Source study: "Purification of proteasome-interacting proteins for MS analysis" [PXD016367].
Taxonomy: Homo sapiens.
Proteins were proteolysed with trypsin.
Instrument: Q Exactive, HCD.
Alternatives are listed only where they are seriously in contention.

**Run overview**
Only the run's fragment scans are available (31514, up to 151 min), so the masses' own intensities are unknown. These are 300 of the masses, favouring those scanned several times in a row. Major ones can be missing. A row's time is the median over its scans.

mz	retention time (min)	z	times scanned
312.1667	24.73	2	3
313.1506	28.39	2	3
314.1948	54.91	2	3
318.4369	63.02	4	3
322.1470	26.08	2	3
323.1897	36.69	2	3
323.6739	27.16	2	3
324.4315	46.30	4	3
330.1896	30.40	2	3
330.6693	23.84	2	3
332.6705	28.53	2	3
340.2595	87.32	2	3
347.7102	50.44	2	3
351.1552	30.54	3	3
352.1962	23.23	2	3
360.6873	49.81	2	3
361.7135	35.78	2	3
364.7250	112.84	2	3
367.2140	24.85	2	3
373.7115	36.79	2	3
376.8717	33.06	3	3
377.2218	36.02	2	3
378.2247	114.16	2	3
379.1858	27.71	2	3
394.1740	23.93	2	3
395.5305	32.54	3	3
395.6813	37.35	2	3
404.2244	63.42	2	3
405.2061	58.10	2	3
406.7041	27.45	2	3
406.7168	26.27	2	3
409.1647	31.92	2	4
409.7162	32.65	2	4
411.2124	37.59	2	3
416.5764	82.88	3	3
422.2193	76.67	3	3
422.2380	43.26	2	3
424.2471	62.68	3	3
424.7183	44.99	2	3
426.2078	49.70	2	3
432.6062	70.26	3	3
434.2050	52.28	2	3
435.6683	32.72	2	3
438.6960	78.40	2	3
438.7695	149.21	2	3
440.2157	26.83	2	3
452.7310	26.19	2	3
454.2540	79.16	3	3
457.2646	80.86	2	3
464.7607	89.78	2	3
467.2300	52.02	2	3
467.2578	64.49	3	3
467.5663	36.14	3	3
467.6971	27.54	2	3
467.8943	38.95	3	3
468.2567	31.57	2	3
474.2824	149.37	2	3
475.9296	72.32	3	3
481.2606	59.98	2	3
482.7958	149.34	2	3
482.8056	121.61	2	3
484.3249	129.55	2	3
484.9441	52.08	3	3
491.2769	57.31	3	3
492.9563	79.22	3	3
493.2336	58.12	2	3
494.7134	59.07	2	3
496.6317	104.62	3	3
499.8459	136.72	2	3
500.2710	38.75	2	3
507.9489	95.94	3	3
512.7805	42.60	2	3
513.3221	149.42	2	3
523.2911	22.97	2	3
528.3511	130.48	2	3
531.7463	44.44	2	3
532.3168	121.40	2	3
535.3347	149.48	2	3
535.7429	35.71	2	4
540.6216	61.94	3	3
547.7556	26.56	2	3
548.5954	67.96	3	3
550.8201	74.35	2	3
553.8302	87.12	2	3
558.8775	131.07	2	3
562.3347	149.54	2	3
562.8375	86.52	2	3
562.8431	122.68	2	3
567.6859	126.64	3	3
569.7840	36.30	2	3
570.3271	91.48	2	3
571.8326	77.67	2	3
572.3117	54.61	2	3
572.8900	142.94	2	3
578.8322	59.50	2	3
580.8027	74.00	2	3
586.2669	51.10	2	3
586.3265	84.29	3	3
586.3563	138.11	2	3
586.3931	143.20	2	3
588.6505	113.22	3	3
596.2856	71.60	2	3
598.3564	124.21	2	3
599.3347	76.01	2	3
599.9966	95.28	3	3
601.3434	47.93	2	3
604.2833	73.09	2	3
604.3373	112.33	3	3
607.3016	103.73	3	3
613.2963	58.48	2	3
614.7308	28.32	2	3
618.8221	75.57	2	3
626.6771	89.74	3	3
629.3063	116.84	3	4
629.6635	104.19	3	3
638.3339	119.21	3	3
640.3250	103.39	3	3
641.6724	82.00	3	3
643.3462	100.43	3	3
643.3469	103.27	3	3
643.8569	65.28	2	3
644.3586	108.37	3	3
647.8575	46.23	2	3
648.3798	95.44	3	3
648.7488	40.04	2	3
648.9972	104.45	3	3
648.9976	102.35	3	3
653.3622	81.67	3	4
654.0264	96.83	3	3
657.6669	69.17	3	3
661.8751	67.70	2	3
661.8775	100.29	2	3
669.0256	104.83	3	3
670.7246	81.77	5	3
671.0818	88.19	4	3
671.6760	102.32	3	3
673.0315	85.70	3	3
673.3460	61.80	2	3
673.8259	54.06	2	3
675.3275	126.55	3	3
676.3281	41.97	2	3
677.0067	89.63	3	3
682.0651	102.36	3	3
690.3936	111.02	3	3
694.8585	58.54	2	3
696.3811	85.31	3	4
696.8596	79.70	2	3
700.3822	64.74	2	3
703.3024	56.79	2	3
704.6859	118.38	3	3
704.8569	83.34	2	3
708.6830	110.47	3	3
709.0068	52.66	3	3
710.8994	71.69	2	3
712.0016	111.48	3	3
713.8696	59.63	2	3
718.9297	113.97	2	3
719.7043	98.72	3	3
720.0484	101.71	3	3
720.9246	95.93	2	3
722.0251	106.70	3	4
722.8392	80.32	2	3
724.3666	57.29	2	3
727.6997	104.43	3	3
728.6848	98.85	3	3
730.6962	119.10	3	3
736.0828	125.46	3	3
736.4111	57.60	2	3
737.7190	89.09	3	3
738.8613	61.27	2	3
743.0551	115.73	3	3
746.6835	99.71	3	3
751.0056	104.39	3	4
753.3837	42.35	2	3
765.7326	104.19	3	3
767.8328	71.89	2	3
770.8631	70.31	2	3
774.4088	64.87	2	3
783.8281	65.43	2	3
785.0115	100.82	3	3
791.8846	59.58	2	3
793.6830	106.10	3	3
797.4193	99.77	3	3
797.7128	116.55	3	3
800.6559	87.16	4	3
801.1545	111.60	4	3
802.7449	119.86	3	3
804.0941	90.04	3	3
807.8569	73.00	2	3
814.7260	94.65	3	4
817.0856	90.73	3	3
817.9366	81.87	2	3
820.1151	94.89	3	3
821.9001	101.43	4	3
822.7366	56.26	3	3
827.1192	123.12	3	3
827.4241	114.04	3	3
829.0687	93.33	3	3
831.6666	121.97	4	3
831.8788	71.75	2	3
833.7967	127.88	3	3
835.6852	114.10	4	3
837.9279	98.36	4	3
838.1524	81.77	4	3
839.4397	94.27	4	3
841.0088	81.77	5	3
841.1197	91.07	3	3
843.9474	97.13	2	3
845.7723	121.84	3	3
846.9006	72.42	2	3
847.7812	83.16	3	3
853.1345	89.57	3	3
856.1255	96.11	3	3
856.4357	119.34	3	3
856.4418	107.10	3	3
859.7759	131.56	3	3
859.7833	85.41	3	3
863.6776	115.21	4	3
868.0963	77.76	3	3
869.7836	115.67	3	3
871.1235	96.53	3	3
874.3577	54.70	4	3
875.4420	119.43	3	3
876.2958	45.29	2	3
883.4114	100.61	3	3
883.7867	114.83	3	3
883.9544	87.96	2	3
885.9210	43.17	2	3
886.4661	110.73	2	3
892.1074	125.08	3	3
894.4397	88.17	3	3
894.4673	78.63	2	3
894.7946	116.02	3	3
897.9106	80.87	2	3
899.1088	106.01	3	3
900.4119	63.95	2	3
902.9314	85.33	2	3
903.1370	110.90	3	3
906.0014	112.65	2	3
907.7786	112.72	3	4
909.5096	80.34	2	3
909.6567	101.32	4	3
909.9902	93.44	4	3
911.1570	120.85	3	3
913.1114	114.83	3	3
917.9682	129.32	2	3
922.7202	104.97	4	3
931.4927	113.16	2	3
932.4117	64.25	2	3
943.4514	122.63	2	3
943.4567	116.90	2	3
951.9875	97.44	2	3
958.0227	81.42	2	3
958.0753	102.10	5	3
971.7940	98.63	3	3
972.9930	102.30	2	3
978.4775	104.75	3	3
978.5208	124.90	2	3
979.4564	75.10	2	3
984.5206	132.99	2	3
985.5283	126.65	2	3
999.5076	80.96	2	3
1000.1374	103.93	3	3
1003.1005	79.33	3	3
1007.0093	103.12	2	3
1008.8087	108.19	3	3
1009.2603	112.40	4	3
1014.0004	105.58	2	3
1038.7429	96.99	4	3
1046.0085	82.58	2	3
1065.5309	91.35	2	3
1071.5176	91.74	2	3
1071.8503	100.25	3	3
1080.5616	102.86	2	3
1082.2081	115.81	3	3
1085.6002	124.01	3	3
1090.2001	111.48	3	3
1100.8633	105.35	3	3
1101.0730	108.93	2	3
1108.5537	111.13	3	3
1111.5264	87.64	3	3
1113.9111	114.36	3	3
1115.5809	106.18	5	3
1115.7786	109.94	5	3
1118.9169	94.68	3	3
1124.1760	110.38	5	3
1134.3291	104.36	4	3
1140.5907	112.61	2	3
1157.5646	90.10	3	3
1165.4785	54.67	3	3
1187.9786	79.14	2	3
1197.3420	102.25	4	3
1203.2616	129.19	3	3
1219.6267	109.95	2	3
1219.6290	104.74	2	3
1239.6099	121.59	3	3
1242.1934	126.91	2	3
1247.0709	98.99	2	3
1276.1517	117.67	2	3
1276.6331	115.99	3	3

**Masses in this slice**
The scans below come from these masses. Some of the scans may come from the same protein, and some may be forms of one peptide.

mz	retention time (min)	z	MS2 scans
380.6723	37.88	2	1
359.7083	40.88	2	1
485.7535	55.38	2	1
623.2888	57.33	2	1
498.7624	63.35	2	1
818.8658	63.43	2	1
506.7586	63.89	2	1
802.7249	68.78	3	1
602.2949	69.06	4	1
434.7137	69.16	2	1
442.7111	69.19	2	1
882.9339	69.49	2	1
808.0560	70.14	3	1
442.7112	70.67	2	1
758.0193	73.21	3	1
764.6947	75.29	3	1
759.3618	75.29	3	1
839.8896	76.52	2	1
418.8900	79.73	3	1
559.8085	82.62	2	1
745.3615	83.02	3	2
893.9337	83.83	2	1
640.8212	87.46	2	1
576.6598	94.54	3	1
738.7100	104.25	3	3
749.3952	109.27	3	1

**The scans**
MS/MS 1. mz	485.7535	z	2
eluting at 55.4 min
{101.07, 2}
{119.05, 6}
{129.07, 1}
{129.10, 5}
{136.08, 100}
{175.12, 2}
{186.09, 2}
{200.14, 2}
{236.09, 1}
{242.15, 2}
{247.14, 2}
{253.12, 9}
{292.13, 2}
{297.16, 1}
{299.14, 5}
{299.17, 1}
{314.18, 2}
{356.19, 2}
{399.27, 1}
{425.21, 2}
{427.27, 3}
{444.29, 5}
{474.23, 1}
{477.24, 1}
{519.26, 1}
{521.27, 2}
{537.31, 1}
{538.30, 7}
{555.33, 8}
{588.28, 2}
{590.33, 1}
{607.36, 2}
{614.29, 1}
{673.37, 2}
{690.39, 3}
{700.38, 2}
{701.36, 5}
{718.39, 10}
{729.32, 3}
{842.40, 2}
Match: KANLQYYA
Confidence: secure, 99%
Runners-up: n/a
Explained peaks: {"Q immonium": 101.07, "Y immonium": 136.08, "internal AN": 186.09, "b2": 200.14, "internal LQ": 242.15, "y2": 253.12, "internal QY": 292.13, "b3-17": 297.16, "internal ANL": 299.17, "b3": 314.18, "internal NLQ": 356.19, "a4": 399.27, "b4": 427.27, "parent-17^2": 477.24, "internal NLQY": 519.26, "b5-18": 537.31, "b5-17": 538.30, "b5": 555.33, "a6": 690.39, "b6-18": 700.38, "b6-17": 701.36, "b6": 718.39, "y7": 842.40}

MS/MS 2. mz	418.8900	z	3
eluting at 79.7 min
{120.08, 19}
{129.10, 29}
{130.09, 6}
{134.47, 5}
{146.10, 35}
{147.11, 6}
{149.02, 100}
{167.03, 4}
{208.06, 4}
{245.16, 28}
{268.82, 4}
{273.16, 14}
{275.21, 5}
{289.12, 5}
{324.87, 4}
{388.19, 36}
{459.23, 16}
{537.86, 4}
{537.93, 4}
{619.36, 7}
Match: (+26)-VFDAIM(ox)NFKK
Confidence: probable, 90%
Runners-up: n/a
Explained peaks: {"F immonium": 120.08, "y1-18": 129.10, "y1-17": 130.09, "y1": 147.11, "a2": 245.16, "b2": 273.16, "y2": 275.21, "b3": 388.19, "b4": 459.23, "y5-64": 619.36}

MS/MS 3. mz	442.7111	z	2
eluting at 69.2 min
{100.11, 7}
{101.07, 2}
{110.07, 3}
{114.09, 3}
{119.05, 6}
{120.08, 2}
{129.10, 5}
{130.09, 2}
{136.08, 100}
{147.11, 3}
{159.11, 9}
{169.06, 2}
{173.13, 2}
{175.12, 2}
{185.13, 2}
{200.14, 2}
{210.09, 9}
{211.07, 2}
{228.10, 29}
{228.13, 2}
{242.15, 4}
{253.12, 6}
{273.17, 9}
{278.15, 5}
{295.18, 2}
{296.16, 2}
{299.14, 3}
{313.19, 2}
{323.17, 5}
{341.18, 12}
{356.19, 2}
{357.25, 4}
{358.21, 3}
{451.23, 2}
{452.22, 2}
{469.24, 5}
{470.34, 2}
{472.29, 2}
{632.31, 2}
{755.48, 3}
Against scan 1, this peptide measures about 86.08 Da lighter. Recurring here: scan 1's y2. Moved by the same mass: that scan's b3 to 228.10 (b2 here), b4 to 341.18 (b3 here), b5 to 469.24 (b4 here), b6 to 632.31 (b5 here).
Match: (ac)-ANLQYYA
Confidence: favoured, 80%
Runners-up: n/a
Explained peaks: {"Q immonium": 101.07, "Y immonium": 136.08, "internal NL-28": 200.14, "b2-18": 210.09, "b2-17": 211.07, "b2": 228.10, "internal NL": 228.13, "internal LQ": 242.15, "y2": 253.12, "a3": 313.19, "b3-18": 323.17, "b3": 341.18, "internal NLQ": 356.19, "b4-18": 451.23, "b4": 469.24, "b5": 632.31}

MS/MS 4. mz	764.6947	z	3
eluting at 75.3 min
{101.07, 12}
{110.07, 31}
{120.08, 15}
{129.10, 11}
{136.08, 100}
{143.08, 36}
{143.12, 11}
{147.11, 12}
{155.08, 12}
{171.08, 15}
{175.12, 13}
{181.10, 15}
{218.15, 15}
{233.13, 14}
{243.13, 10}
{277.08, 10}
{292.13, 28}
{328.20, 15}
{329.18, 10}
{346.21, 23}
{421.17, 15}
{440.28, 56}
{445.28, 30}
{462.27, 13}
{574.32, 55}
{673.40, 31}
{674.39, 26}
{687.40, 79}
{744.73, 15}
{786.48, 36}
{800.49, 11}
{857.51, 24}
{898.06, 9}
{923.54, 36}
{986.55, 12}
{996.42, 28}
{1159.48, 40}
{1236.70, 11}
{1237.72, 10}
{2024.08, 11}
Match: (ac)-GATELTHEDYM(ox)EGILEVQAK
Confidence: favoured, 80%
Runners-up: n/a
Explained peaks: {"Q immonium": 101.07, "H immonium": 110.07, "y1-18": 129.10, "Y immonium": 136.08, "a2": 143.08, "y1": 147.11, "b2": 171.08, "y2": 218.15, "internal EL": 243.13, "internal M(ox)E": 277.08, "y3-18": 328.20, "y3-17": 329.18, "y3": 346.21, "y4": 445.28, "y5": 574.32, "y6": 687.40, "y7": 800.49, "y8": 857.51, "y9": 986.55, "b9": 996.42, "b10": 1159.48}

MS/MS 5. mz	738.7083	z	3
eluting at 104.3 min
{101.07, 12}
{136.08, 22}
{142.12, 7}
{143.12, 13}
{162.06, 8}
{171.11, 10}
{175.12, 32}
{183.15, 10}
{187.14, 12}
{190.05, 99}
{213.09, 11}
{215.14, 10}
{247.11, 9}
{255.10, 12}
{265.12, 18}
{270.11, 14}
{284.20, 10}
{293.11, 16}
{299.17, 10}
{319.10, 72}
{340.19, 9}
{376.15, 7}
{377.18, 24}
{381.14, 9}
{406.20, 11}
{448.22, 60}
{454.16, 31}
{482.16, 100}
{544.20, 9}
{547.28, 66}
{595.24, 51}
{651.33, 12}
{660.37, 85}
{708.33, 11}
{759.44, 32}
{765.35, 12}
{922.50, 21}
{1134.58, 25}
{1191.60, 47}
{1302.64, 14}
Match: ALRPAQSC(cam)RSGPRGWTPC(cam)R at M+1
Confidence: outside chance, 35%
Runners-up: n/a
Explained peaks: {"Q immonium": 101.07, "y1": 175.12}

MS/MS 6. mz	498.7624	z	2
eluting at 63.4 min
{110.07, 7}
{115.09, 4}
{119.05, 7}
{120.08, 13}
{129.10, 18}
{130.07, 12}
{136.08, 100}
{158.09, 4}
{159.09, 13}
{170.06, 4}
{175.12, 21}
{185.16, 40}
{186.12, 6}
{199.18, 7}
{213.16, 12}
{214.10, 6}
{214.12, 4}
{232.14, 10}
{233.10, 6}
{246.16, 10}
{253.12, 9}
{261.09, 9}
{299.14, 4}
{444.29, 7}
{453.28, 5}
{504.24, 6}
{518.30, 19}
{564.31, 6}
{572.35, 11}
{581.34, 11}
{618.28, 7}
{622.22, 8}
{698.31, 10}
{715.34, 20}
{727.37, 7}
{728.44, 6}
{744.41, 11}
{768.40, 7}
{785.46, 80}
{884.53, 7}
Match: unknown

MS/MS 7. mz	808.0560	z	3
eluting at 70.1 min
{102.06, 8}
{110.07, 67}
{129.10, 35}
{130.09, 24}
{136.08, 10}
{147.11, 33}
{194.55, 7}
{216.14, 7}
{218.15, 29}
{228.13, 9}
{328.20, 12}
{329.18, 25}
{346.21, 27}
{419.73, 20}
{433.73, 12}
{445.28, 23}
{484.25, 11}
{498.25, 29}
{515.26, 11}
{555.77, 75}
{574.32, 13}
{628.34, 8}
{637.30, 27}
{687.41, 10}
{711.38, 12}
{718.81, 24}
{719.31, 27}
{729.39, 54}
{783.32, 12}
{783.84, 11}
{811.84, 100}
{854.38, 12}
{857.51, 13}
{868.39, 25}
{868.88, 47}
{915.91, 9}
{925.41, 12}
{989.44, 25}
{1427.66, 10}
Match: RGATELTHEDYM(diox)EGILEVQAK
Confidence: probable, 90%
Runners-up: n/a
Explained peaks: {"E immonium": 102.06, "H immonium": 110.07, "y1-18": 129.10, "y1-17": 130.09, "Y immonium": 136.08, "y1": 147.11, "y2": 218.15, "internal VQ": 228.13, "y3-18": 328.20, "y3-17": 329.18, "y3": 346.21, "b8^2": 433.73, "y4": 445.28, "b9^2": 498.25, "b5": 515.26, "b10^2": 555.77, "y5": 574.32, "b6": 628.34, "b11^2": 637.30, "y6": 687.41, "b7-18": 711.38, "b12^2": 718.81, "b12^2 isotope": 719.31, "b7": 729.39, "b13^2": 783.32, "b14^2": 811.84, "y8": 857.51, "b15^2": 868.39, "b15^2 isotope": 868.88, "b16-18^2": 915.91, "b17^2": 989.44, "y12": 1427.66}

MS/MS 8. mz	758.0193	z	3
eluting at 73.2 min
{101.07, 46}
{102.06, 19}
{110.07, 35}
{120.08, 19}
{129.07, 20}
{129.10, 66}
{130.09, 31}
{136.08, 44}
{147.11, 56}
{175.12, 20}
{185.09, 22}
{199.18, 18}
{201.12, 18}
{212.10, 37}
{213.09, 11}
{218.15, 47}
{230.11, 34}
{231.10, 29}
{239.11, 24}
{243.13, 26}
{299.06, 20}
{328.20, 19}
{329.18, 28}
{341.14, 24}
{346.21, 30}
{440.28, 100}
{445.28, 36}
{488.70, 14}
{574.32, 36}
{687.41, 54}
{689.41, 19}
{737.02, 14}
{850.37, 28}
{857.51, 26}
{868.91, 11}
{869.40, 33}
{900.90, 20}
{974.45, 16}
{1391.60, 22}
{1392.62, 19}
Against scan 7, this peptide measures about 150.11 Da lighter. Shared peaks include that scan's y1, y2, y3, y4, y5, y6 and y8.
Match: GATELTHEDYM(ox)EGILEVQAK and a sodium ion in place of a proton (+21.982 Da), position not fixed by the fragments
Confidence: probable, 90%
Runners-up: n/a
Explained peaks: {"a2": 101.07, "E immonium": 102.06, "H immonium": 110.07, "b2": 129.07, "y1-18": 129.10, "y1-17": 130.09, "Y immonium": 136.08, "y1": 147.11, "y2-17": 201.12, "b3-18": 212.10, "internal TE-18": 213.09, "y2": 218.15, "b3": 230.11, "internal TE": 231.10, "internal TH": 239.11, "internal EL": 243.13, "y3-18": 328.20, "y3-17": 329.18, "b4-18": 341.14, "y3": 346.21, "y4": 445.28, "b9^2": 488.70, "y5": 574.32, "y6": 687.41, "y14^2": 850.37, "y8": 857.51, "y15-64^2": 868.91, "y15^2": 900.90}

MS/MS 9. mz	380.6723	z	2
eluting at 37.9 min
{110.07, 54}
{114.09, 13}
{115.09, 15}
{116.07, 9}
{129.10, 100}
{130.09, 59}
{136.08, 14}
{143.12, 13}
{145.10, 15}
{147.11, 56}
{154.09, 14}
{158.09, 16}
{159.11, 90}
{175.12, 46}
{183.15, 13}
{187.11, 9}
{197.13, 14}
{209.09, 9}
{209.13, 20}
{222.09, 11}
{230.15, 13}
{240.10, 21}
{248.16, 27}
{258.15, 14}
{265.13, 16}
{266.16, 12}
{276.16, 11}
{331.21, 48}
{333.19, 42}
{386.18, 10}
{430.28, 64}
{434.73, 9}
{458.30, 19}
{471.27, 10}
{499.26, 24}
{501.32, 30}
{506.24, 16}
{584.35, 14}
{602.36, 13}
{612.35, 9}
Match: unassigned

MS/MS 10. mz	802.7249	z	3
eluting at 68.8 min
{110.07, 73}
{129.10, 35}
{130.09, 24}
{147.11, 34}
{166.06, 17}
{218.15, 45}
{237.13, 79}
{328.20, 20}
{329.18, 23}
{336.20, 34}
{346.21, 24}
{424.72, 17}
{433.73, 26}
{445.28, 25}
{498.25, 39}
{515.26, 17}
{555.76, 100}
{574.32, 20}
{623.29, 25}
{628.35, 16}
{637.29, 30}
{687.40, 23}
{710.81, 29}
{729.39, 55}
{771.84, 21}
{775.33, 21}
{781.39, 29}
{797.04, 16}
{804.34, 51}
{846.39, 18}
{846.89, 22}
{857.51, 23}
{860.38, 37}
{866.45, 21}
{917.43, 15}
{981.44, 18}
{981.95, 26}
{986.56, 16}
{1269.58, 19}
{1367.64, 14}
Compared with scan 7, this peptide measures about 15.99 Da lighter. The peaks in common include that scan's b11^2, y1, y2, y3, y4, y5, y6 and y8. Shifted by that mass, divided by the ion's charge: that scan's b12^2 to 710.81, b13^2 to 775.33, b15^2 to 860.38, b17^2 to 981.44.
Match: RGATELTHEDYM(ox)EGILEVQAK
Confidence: secure, 99%
Runners-up: n/a
Explained peaks: {"H immonium": 110.07, "y1-18": 129.10, "y1-17": 130.09, "y1": 147.11, "y2": 218.15, "y3-18": 328.20, "y3-17": 329.18, "y3": 346.21, "b8-18^2": 424.72, "b8^2": 433.73, "y4": 445.28, "b9^2": 498.25, "b5": 515.26, "b10^2": 555.76, "y5": 574.32, "b6": 628.35, "b11^2": 637.29, "y6": 687.40, "b12^2": 710.81, "b7": 729.39, "b13^2": 775.33, "parent-64^3": 781.39, "parent-17^3": 797.04, "y8": 857.51, "b15^2": 860.38, "b8": 866.45, "b17^2": 981.44, "b17^2 isotope": 981.95, "y9": 986.56}

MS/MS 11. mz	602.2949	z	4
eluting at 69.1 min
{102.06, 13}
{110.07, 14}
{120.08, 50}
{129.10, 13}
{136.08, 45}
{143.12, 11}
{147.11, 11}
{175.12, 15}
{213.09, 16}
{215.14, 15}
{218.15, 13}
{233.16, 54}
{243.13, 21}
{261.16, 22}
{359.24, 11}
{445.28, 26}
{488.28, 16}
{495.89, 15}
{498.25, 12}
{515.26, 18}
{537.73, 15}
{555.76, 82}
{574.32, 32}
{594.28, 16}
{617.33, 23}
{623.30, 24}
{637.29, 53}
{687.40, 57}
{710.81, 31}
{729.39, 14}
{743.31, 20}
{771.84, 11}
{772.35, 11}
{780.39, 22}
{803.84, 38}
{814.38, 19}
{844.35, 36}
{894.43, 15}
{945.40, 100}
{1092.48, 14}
The same neutral mass as scan 10, at another charge and at about the same time. Shared peaks include that scan's b10^2, b11^2, b12^2, y1, y2, y4, y5 and y6.
Match: RGATELTHEDYM(ox)EGILEVQAK
Confidence: secure, 99%
Runners-up: n/a
Explained peaks: {"E immonium": 102.06, "H immonium": 110.07, "y1-18": 129.10, "Y immonium": 136.08, "y1": 147.11, "internal LT": 215.14, "y2": 218.15, "internal EL": 243.13, "y4": 445.28, "b9^2": 498.25, "b5": 515.26, "b10^2": 555.76, "y5": 574.32, "b11^2": 637.29, "y6": 687.40, "b12^2": 710.81, "b7": 729.39, "b14^2": 803.84}

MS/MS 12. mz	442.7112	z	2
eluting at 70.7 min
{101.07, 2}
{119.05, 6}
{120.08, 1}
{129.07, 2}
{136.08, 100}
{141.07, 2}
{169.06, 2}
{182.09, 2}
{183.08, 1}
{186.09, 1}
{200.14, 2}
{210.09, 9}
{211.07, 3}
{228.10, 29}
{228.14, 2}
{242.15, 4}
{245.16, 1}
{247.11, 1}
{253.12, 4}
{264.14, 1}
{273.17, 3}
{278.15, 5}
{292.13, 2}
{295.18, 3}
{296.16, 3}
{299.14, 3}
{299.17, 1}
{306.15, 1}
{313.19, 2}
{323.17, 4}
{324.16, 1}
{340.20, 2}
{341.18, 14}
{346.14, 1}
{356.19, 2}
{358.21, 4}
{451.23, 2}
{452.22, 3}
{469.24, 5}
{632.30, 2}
Against scan 1, this peptide measures about 86.08 Da lighter. Recurring here: that scan's y2. Shifted by that mass: that scan's b3 to 228.10 (b2 here), b4 to 341.18 (b3 here), b5 to 469.24 (b4 here), b6 to 632.30 (b5 here).
Match: (ac)-ANLQYYA
Confidence: favoured, 75%
Runners-up: n/a
Explained peaks: {"Q immonium": 101.07, "Y immonium": 136.08, "internal NL-28": 200.14, "b2-18": 210.09, "b2-17": 211.07, "b2": 228.10, "internal NL": 228.14, "internal LQ": 242.15, "y2": 253.12, "internal QY-28": 264.14, "internal QY": 292.13, "a3": 313.19, "b3-18": 323.17, "b3-17": 324.16, "b3": 341.18, "internal NLQ": 356.19, "b4-18": 451.23, "b4-17": 452.22, "b4": 469.24, "b5": 632.30}

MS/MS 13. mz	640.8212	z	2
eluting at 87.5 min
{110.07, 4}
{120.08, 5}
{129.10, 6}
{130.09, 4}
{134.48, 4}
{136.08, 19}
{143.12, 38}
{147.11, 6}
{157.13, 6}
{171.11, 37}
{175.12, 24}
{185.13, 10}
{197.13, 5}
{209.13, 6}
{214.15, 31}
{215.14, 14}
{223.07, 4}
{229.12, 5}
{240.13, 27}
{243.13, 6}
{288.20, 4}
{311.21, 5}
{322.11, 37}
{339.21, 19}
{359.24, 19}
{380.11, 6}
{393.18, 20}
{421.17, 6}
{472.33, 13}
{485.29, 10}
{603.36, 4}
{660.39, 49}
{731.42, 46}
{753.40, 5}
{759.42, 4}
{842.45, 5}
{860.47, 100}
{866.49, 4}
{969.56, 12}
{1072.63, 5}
Match: AVC(triox)VEAGMIALR
Confidence: probable, 90%
Runners-up: n/a
Explained peaks: {"a2": 143.12, "internal IA-28": 157.13, "b2": 171.11, "y1": 175.12, "internal IA": 185.13, "internal VE": 229.12, "y2": 288.20, "b3": 322.11, "y3": 359.24, "internal C(triox)VE": 380.11, "a4": 393.18, "b4": 421.17, "y4": 472.33, "y5": 603.36, "y6": 660.39, "y7": 731.42, "y8-18": 842.45, "y8": 860.47}

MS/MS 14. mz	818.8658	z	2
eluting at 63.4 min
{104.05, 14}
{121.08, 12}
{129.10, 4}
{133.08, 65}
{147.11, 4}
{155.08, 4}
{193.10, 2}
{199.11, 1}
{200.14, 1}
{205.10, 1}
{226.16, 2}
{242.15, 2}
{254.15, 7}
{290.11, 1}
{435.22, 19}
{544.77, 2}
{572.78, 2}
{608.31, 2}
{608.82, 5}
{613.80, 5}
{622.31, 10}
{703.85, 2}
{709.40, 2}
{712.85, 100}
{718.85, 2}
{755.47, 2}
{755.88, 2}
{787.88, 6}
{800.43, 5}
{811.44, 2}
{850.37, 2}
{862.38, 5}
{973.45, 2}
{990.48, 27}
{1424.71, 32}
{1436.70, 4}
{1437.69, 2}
Match: no reliable match

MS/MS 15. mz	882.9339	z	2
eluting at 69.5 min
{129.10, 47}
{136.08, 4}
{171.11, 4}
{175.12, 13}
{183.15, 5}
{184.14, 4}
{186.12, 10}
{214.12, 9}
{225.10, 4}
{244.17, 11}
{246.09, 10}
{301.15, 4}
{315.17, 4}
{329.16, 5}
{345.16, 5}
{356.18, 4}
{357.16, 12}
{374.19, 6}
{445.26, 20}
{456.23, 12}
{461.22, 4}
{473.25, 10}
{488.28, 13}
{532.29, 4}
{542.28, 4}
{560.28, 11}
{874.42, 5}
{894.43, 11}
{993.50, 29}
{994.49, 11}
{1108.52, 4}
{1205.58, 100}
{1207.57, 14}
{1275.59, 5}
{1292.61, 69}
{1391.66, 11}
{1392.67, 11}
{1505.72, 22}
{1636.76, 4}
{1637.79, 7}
Match: KMNVSPDVNYEELAR
Confidence: secure, 99%
Runners-up: n/a
Explained peaks: {"Y immonium": 136.08, "y1": 175.12, "internal NV-28": 186.12, "internal NV": 214.12, "internal MN": 246.09, "internal NVS": 301.15, "internal MNV": 345.16, "b3-18": 356.18, "b3-17": 357.16, "b3": 374.19, "a4": 445.26, "b4-17": 456.23, "b4": 473.25, "y4": 488.28, "a5": 532.29, "b5-18": 542.28, "b5": 560.28, "parent-17^2": 874.42, "y7": 894.43, "y8": 993.50, "y9": 1108.52, "y10": 1205.58, "y11-17": 1275.59, "y11": 1292.61, "y12": 1391.66, "y12 isotope": 1392.67, "y13": 1505.72, "y14": 1636.76}

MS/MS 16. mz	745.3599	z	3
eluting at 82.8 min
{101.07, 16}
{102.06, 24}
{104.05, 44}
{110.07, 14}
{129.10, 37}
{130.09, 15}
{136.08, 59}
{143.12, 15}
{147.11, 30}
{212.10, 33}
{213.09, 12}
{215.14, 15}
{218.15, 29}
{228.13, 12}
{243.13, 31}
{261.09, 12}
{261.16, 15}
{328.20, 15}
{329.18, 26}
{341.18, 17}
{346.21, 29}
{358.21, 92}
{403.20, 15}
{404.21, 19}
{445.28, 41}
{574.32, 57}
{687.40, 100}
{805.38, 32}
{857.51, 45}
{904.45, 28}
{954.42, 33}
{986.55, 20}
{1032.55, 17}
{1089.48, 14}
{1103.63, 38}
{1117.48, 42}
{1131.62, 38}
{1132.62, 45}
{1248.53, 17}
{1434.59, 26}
Compared with scan 8, the neutral mass is about 37.98 Da lighter. Recurring here: that scan's y1, y2, y3, y4, y5, y6 and y8.
Match: GATELTHEDYMEGILEVQAK
Confidence: secure, 99%
Runners-up: n/a
Explained peaks: {"a2": 101.07, "E immonium": 102.06, "M immonium": 104.05, "H immonium": 110.07, "y1-18": 129.10, "y1-17": 130.09, "Y immonium": 136.08, "y1": 147.11, "b3-18": 212.10, "internal LT": 215.14, "y2": 218.15, "internal VQ": 228.13, "internal EL": 243.13, "internal ME": 261.09, "y3-18": 328.20, "y3-17": 329.18, "y3": 346.21, "y4": 445.28, "y5": 574.32, "y6": 687.40, "y8": 857.51, "b9": 954.42, "y9": 986.55, "a10": 1089.48, "b10": 1117.48, "b11": 1248.53, "b13": 1434.59}

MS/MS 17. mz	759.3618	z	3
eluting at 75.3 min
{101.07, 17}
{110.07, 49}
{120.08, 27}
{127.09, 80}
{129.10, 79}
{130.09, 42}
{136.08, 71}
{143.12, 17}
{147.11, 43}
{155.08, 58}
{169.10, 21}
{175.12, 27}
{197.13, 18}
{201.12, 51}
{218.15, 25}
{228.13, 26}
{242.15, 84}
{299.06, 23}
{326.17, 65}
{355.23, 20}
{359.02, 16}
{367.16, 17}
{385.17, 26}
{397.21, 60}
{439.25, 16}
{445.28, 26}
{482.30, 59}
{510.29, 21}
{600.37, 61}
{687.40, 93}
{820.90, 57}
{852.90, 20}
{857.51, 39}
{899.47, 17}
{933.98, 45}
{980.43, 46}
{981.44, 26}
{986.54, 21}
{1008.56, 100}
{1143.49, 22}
Relative to scan 8, this peptide measures about 4.03 Da heavier. The peaks in common include scan 8's y1, y2, y4, y6 and y8.
Match: (+26)-GATELTHEDYM(ox)EGILEVQAK
Confidence: probable, 85%
Runners-up: n/a
Explained peaks: {"Q immonium": 101.07, "H immonium": 110.07, "a2": 127.09, "y1-18": 129.10, "y1-17": 130.09, "Y immonium": 136.08, "y1": 147.11, "b2": 155.08, "y2-17": 201.12, "y2": 218.15, "a3": 228.13, "b4-18": 367.16, "b4": 385.17, "y4": 445.28, "y6": 687.40, "y8": 857.51, "b9": 980.43, "y9": 986.54, "b10": 1143.49}

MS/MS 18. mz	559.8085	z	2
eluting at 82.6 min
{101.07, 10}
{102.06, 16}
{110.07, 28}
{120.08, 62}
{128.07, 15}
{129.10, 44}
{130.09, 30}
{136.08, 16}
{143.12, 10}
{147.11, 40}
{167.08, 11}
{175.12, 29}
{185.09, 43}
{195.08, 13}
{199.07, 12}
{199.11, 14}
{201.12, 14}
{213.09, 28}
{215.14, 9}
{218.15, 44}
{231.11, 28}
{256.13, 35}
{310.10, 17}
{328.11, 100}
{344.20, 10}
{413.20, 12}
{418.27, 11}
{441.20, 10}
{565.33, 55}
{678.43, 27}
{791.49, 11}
Match: (+26)-EGDLLFTVAK
Confidence: probable, 85%
Runners-up: n/a
Explained peaks: {"E immonium": 102.06, "F immonium": 120.08, "a1": 128.07, "y1-18": 129.10, "y1-17": 130.09, "y1": 147.11, "a2": 185.09, "b2-18": 195.08, "y2-17": 201.12, "b2": 213.09, "y2": 218.15, "b3-18": 310.10, "b3": 328.11, "a4": 413.20, "y4": 418.27, "b4": 441.20, "y5": 565.33, "y7": 791.49}

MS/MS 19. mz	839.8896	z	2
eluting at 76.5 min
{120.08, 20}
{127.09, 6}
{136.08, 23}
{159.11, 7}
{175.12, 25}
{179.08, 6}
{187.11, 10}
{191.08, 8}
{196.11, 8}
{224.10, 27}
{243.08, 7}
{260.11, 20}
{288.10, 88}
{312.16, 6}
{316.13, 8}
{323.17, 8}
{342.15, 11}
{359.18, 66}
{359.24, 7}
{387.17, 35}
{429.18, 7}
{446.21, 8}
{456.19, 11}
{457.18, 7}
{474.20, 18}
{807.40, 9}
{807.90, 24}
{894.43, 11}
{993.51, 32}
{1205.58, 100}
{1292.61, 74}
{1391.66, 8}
Relative to scan 15, this peptide measures about 86.09 Da lighter. Recurring here: that scan's y1, y7, y8, y10, y11 and y12. Shifted by that mass: scan 15's b3 to 288.10 (b2 here), b4 to 387.17 (b3 here), b5 to 474.20 (b4 here).
Match: (ac)-MNVSPDVNYEELAR
Confidence: probable, 85%
Runners-up: n/a
Explained peaks: {"Y immonium": 136.08, "internal VS-28": 159.11, "y1": 175.12, "internal VS": 187.11, "a2": 260.11, "b2": 288.10, "internal PDV": 312.16, "a3": 359.18, "y3": 359.24, "b3": 387.17, "a4": 446.21, "b4-18": 456.19, "b4-17": 457.18, "b4": 474.20, "y7": 894.43, "y8": 993.51, "y10": 1205.58, "y11": 1292.61, "y12": 1391.66}

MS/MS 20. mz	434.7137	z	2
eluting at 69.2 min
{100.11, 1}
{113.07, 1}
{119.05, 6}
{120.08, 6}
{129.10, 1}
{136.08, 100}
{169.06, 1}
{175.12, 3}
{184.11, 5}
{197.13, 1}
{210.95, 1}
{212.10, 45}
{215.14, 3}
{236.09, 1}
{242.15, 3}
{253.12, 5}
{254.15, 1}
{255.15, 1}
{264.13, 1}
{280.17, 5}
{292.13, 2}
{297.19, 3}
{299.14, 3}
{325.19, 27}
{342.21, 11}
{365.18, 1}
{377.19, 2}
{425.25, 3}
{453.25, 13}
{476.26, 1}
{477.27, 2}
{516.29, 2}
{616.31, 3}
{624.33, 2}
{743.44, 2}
Compared with scan 1, this peptide measures about 102.08 Da lighter. The peaks in common include scan 1's y2. Moved by the same mass: scan 1's b3 to 212.10 (b2 here), b4 to 325.19 (b3 here), b5 to 453.25 (b4 here), b6 to 616.31 (b5 here).
Match: (+26)-ANLQYYA
Confidence: probable, 90%
Runners-up: n/a
Explained peaks: {"Y immonium": 136.08, "a2": 184.11, "b2": 212.10, "internal LQ": 242.15, "y2": 253.12, "internal QY-28": 264.13, "internal QY": 292.13, "a3": 297.19, "b3": 325.19, "a4": 425.25, "b4": 453.25, "b5": 616.31}

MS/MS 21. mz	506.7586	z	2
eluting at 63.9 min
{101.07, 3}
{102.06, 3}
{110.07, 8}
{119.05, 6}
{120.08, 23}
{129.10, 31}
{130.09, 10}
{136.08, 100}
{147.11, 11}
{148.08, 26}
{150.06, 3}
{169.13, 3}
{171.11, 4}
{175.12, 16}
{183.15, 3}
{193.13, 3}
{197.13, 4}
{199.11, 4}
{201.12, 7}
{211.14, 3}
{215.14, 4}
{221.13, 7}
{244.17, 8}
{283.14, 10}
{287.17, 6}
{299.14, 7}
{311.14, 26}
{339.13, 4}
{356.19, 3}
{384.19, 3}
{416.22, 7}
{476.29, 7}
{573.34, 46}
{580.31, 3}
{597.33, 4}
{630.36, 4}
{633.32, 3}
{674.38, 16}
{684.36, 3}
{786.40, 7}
Match: none found

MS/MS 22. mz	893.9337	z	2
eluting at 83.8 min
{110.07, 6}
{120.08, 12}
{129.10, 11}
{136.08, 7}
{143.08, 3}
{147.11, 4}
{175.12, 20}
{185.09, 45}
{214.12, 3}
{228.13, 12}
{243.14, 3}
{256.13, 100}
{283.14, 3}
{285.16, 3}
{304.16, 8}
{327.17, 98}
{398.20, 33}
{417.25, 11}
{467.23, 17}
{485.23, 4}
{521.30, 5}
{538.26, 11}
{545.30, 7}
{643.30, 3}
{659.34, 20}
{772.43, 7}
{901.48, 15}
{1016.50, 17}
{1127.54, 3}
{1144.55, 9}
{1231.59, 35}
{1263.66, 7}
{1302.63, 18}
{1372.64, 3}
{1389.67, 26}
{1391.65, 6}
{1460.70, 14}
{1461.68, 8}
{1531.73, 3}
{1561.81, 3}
Match: (ac)-AAAAASASQDELNQLER
Confidence: secure, 99%
Runners-up: n/a
Explained peaks: {"internal AA": 143.08, "y1": 175.12, "b2": 185.09, "internal AAA": 214.12, "a3": 228.13, "internal EL": 243.14, "b3": 256.13, "internal AAAA": 285.16, "y2": 304.16, "b4": 327.17, "b5": 398.20, "y3": 417.25, "b6-18": 467.23, "b6": 485.23, "b7-18": 538.26, "y4": 545.30, "b8": 643.30, "y5": 659.34, "y6": 772.43, "y7": 901.48, "y8": 1016.50, "y9": 1144.55, "y10": 1231.59, "y11": 1302.63, "y12-17": 1372.64, "y12": 1389.67, "y13": 1460.70, "y14": 1531.73}

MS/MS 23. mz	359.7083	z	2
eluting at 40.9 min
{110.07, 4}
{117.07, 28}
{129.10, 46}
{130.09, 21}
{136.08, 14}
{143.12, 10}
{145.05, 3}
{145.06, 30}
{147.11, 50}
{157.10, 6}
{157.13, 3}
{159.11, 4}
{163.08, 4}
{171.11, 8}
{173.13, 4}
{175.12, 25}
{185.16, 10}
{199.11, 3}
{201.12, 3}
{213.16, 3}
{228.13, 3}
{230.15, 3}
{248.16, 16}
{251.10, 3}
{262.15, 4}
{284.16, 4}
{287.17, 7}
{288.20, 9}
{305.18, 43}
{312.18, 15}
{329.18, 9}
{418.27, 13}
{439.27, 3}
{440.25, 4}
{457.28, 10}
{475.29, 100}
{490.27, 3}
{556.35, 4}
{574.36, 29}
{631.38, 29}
Match: SGVGLGTK
Confidence: secure, 99%
Runners-up: n/a
Explained peaks: {"a2": 117.07, "y1-18": 129.10, "y1-17": 130.09, "internal GL-28": 143.12, "b2": 145.06, "y1": 147.11, "internal GV": 157.10, "internal GL": 171.11, "y4-17^2": 201.12, "internal GLG": 228.13, "y2-18": 230.15, "y2": 248.16, "y3-18": 287.17, "y3": 305.18, "internal GLGT": 329.18, "y4": 418.27, "y5-18": 457.28, "y5": 475.29, "y6-18": 556.35, "y6": 574.36, "y7": 631.38}

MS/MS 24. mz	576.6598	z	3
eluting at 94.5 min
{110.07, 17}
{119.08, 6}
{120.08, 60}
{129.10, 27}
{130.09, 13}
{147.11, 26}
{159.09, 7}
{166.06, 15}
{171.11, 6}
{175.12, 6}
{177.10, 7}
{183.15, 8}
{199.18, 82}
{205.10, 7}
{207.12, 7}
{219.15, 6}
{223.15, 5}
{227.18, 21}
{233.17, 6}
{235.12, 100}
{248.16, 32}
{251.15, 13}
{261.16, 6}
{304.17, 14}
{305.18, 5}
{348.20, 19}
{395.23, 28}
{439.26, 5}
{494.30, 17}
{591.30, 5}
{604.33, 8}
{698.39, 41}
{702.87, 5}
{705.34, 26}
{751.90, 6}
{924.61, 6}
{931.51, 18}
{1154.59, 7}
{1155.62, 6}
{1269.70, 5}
Match: LLPHIWGNVGFVFTK
Confidence: secure, 99%
Runners-up: n/a
Explained peaks: {"H immonium": 110.07, "F immonium": 120.08, "y1-18": 129.10, "y1-17": 130.09, "y1": 147.11, "W immonium": 159.09, "internal GF-28": 177.10, "a2": 199.18, "internal GF": 205.10, "internal PH-28": 207.12, "internal HI-28": 223.15, "b2": 227.18, "internal PH": 235.12, "y2": 248.16, "internal HI": 251.15, "internal VGF": 304.17, "internal LPH": 348.20, "y3": 395.23, "y4": 494.30, "internal PHIWG": 591.30, "y6": 698.39, "y12^2": 702.87, "internal PHIWGN": 705.34, "b8": 931.51, "y10": 1154.59}

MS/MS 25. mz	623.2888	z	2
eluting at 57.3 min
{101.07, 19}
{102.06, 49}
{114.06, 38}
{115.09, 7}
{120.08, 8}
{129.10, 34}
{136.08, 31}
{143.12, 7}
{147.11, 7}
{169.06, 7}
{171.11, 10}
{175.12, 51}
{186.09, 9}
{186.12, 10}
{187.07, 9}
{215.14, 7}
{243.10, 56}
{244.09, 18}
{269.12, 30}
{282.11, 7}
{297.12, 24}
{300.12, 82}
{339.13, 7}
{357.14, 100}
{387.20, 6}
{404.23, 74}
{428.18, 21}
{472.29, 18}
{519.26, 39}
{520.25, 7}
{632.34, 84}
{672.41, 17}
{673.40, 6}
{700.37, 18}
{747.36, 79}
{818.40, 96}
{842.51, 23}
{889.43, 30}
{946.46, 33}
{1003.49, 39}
Match: (ac)-AEGGAADLDTQR
Confidence: secure, 99%
Runners-up: n/a
Explained peaks: {"Q immonium": 101.07, "E immonium": 102.06, "b1": 114.06, "internal EG-18": 169.06, "y1": 175.12, "internal GGA": 186.09, "internal EG": 187.07, "b2": 243.10, "internal EGG": 244.09, "b3-18": 282.11, "b3": 300.12, "b4-18": 339.13, "b4": 357.14, "y3-17": 387.20, "y3": 404.23, "b5": 428.18, "y4": 519.26, "y5": 632.34, "y6": 747.36, "y7": 818.40, "y8": 889.43, "y9": 946.46, "y10": 1003.49}

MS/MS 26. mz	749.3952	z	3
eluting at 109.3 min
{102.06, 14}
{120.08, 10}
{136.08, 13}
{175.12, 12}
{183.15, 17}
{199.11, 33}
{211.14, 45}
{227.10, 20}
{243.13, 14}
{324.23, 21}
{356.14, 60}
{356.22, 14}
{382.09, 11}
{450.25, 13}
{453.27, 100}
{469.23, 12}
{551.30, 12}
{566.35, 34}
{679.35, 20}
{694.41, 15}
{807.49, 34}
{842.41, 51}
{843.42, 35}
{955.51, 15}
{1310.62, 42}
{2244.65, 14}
Match: (+26)-ALLELQLEPEELYQTFQR
Confidence: probable, 85%
Runners-up: n/a
Explained peaks: {"E immonium": 102.06, "F immonium": 120.08, "Y immonium": 136.08, "y1": 175.12, "a2": 183.15, "internal EP-28": 199.11, "b2": 211.14, "internal EP": 227.10, "internal LE": 243.13, "b3": 324.23, "internal EPE": 356.14, "internal LLE": 356.22, "y3": 450.25, "b4": 453.27, "internal LEPE": 469.23, "y4": 551.30, "b5": 566.35, "y5": 679.35, "b6": 694.41, "b7": 807.49, "y6": 842.41, "y7": 955.51, "y10": 1310.62}

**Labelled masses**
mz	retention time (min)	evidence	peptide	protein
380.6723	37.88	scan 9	unknown	-
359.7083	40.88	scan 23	SGVGLGTK	ECPAS
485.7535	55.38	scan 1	KANLQYYA	PSMC3
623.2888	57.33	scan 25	(ac)-AEGGAADLDTQR	USP15
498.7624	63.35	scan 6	unknown	-
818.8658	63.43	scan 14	unknown	-
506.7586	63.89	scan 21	unknown	-
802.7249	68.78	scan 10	RGATELTHEDYM(ox)EGILEVQAK	PSMC3
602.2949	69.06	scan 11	RGATELTHEDYM(ox)EGILEVQAK	PSMC3
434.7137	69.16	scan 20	(+26)-ANLQYYA	PSMC3
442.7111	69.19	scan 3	(ac)-ANLQYYA (uncertain)	PSMC3, if the peptide is right
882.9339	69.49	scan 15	KMNVSPDVNYEELAR	PSMC3
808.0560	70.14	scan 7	RGATELTHEDYM(diox)EGILEVQAK	PSMC3
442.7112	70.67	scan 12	(ac)-ANLQYYA (uncertain)	PSMC3, if the peptide is right
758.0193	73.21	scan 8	GATELTHEDYM(ox)EGILEVQAK with a sodium ion in place of a proton (+21.982 Da) (unlocalised)	PSMC3
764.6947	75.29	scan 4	(ac)-GATELTHEDYM(ox)EGILEVQAK (uncertain)	PSMC3, if the peptide is right
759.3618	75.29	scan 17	(+26)-GATELTHEDYM(ox)EGILEVQAK	PSMC3
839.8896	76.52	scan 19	(ac)-MNVSPDVNYEELAR	PSMC3
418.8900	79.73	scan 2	(+26)-VFDAIM(ox)NFKK	EEF2
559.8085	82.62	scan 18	(+26)-EGDLLFTVAK	EIF3I
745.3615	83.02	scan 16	GATELTHEDYMEGILEVQAK	PSMC3
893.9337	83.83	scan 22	(ac)-AAAAASASQDELNQLER	ECPAS
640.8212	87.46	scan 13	AVC(triox)VEAGMIALR	PSMC3
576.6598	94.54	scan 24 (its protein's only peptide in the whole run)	LLPHIWGNVGFVFTK	RPLP0P6 (rests on one peptide)
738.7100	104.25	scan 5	ALRPAQSC(cam)RSGPRGWTPC(cam)R at M+1 (only a guess)	-
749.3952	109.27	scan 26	(+26)-ALLELQLEPEELYQTFQR	EEF2

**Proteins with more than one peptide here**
- Scans 1, 7, 8, 10, 11, 13, 15, 16, 17, 19 and 20: 7 peptides of 26S proteasome regulatory subunit 6A (PSMC3, P17980). These scans cover residues 372-386, 398-430 and 432-439 of its 439 residues. Scans 3, 4 and 12 may belong here too.
- Scans 2 and 26: 2 peptides of Elongation factor 2 (EEF2, P13639). These scans cover residues 163-180 and 300-309 of its 858 residues.
- Scans 22 and 23: 2 peptides of Proteasome adapter and scaffold protein ECM29 (ECPAS, Q5VYK3). These scans cover residues 2-18 and 1369-1376 of its 1845 residues.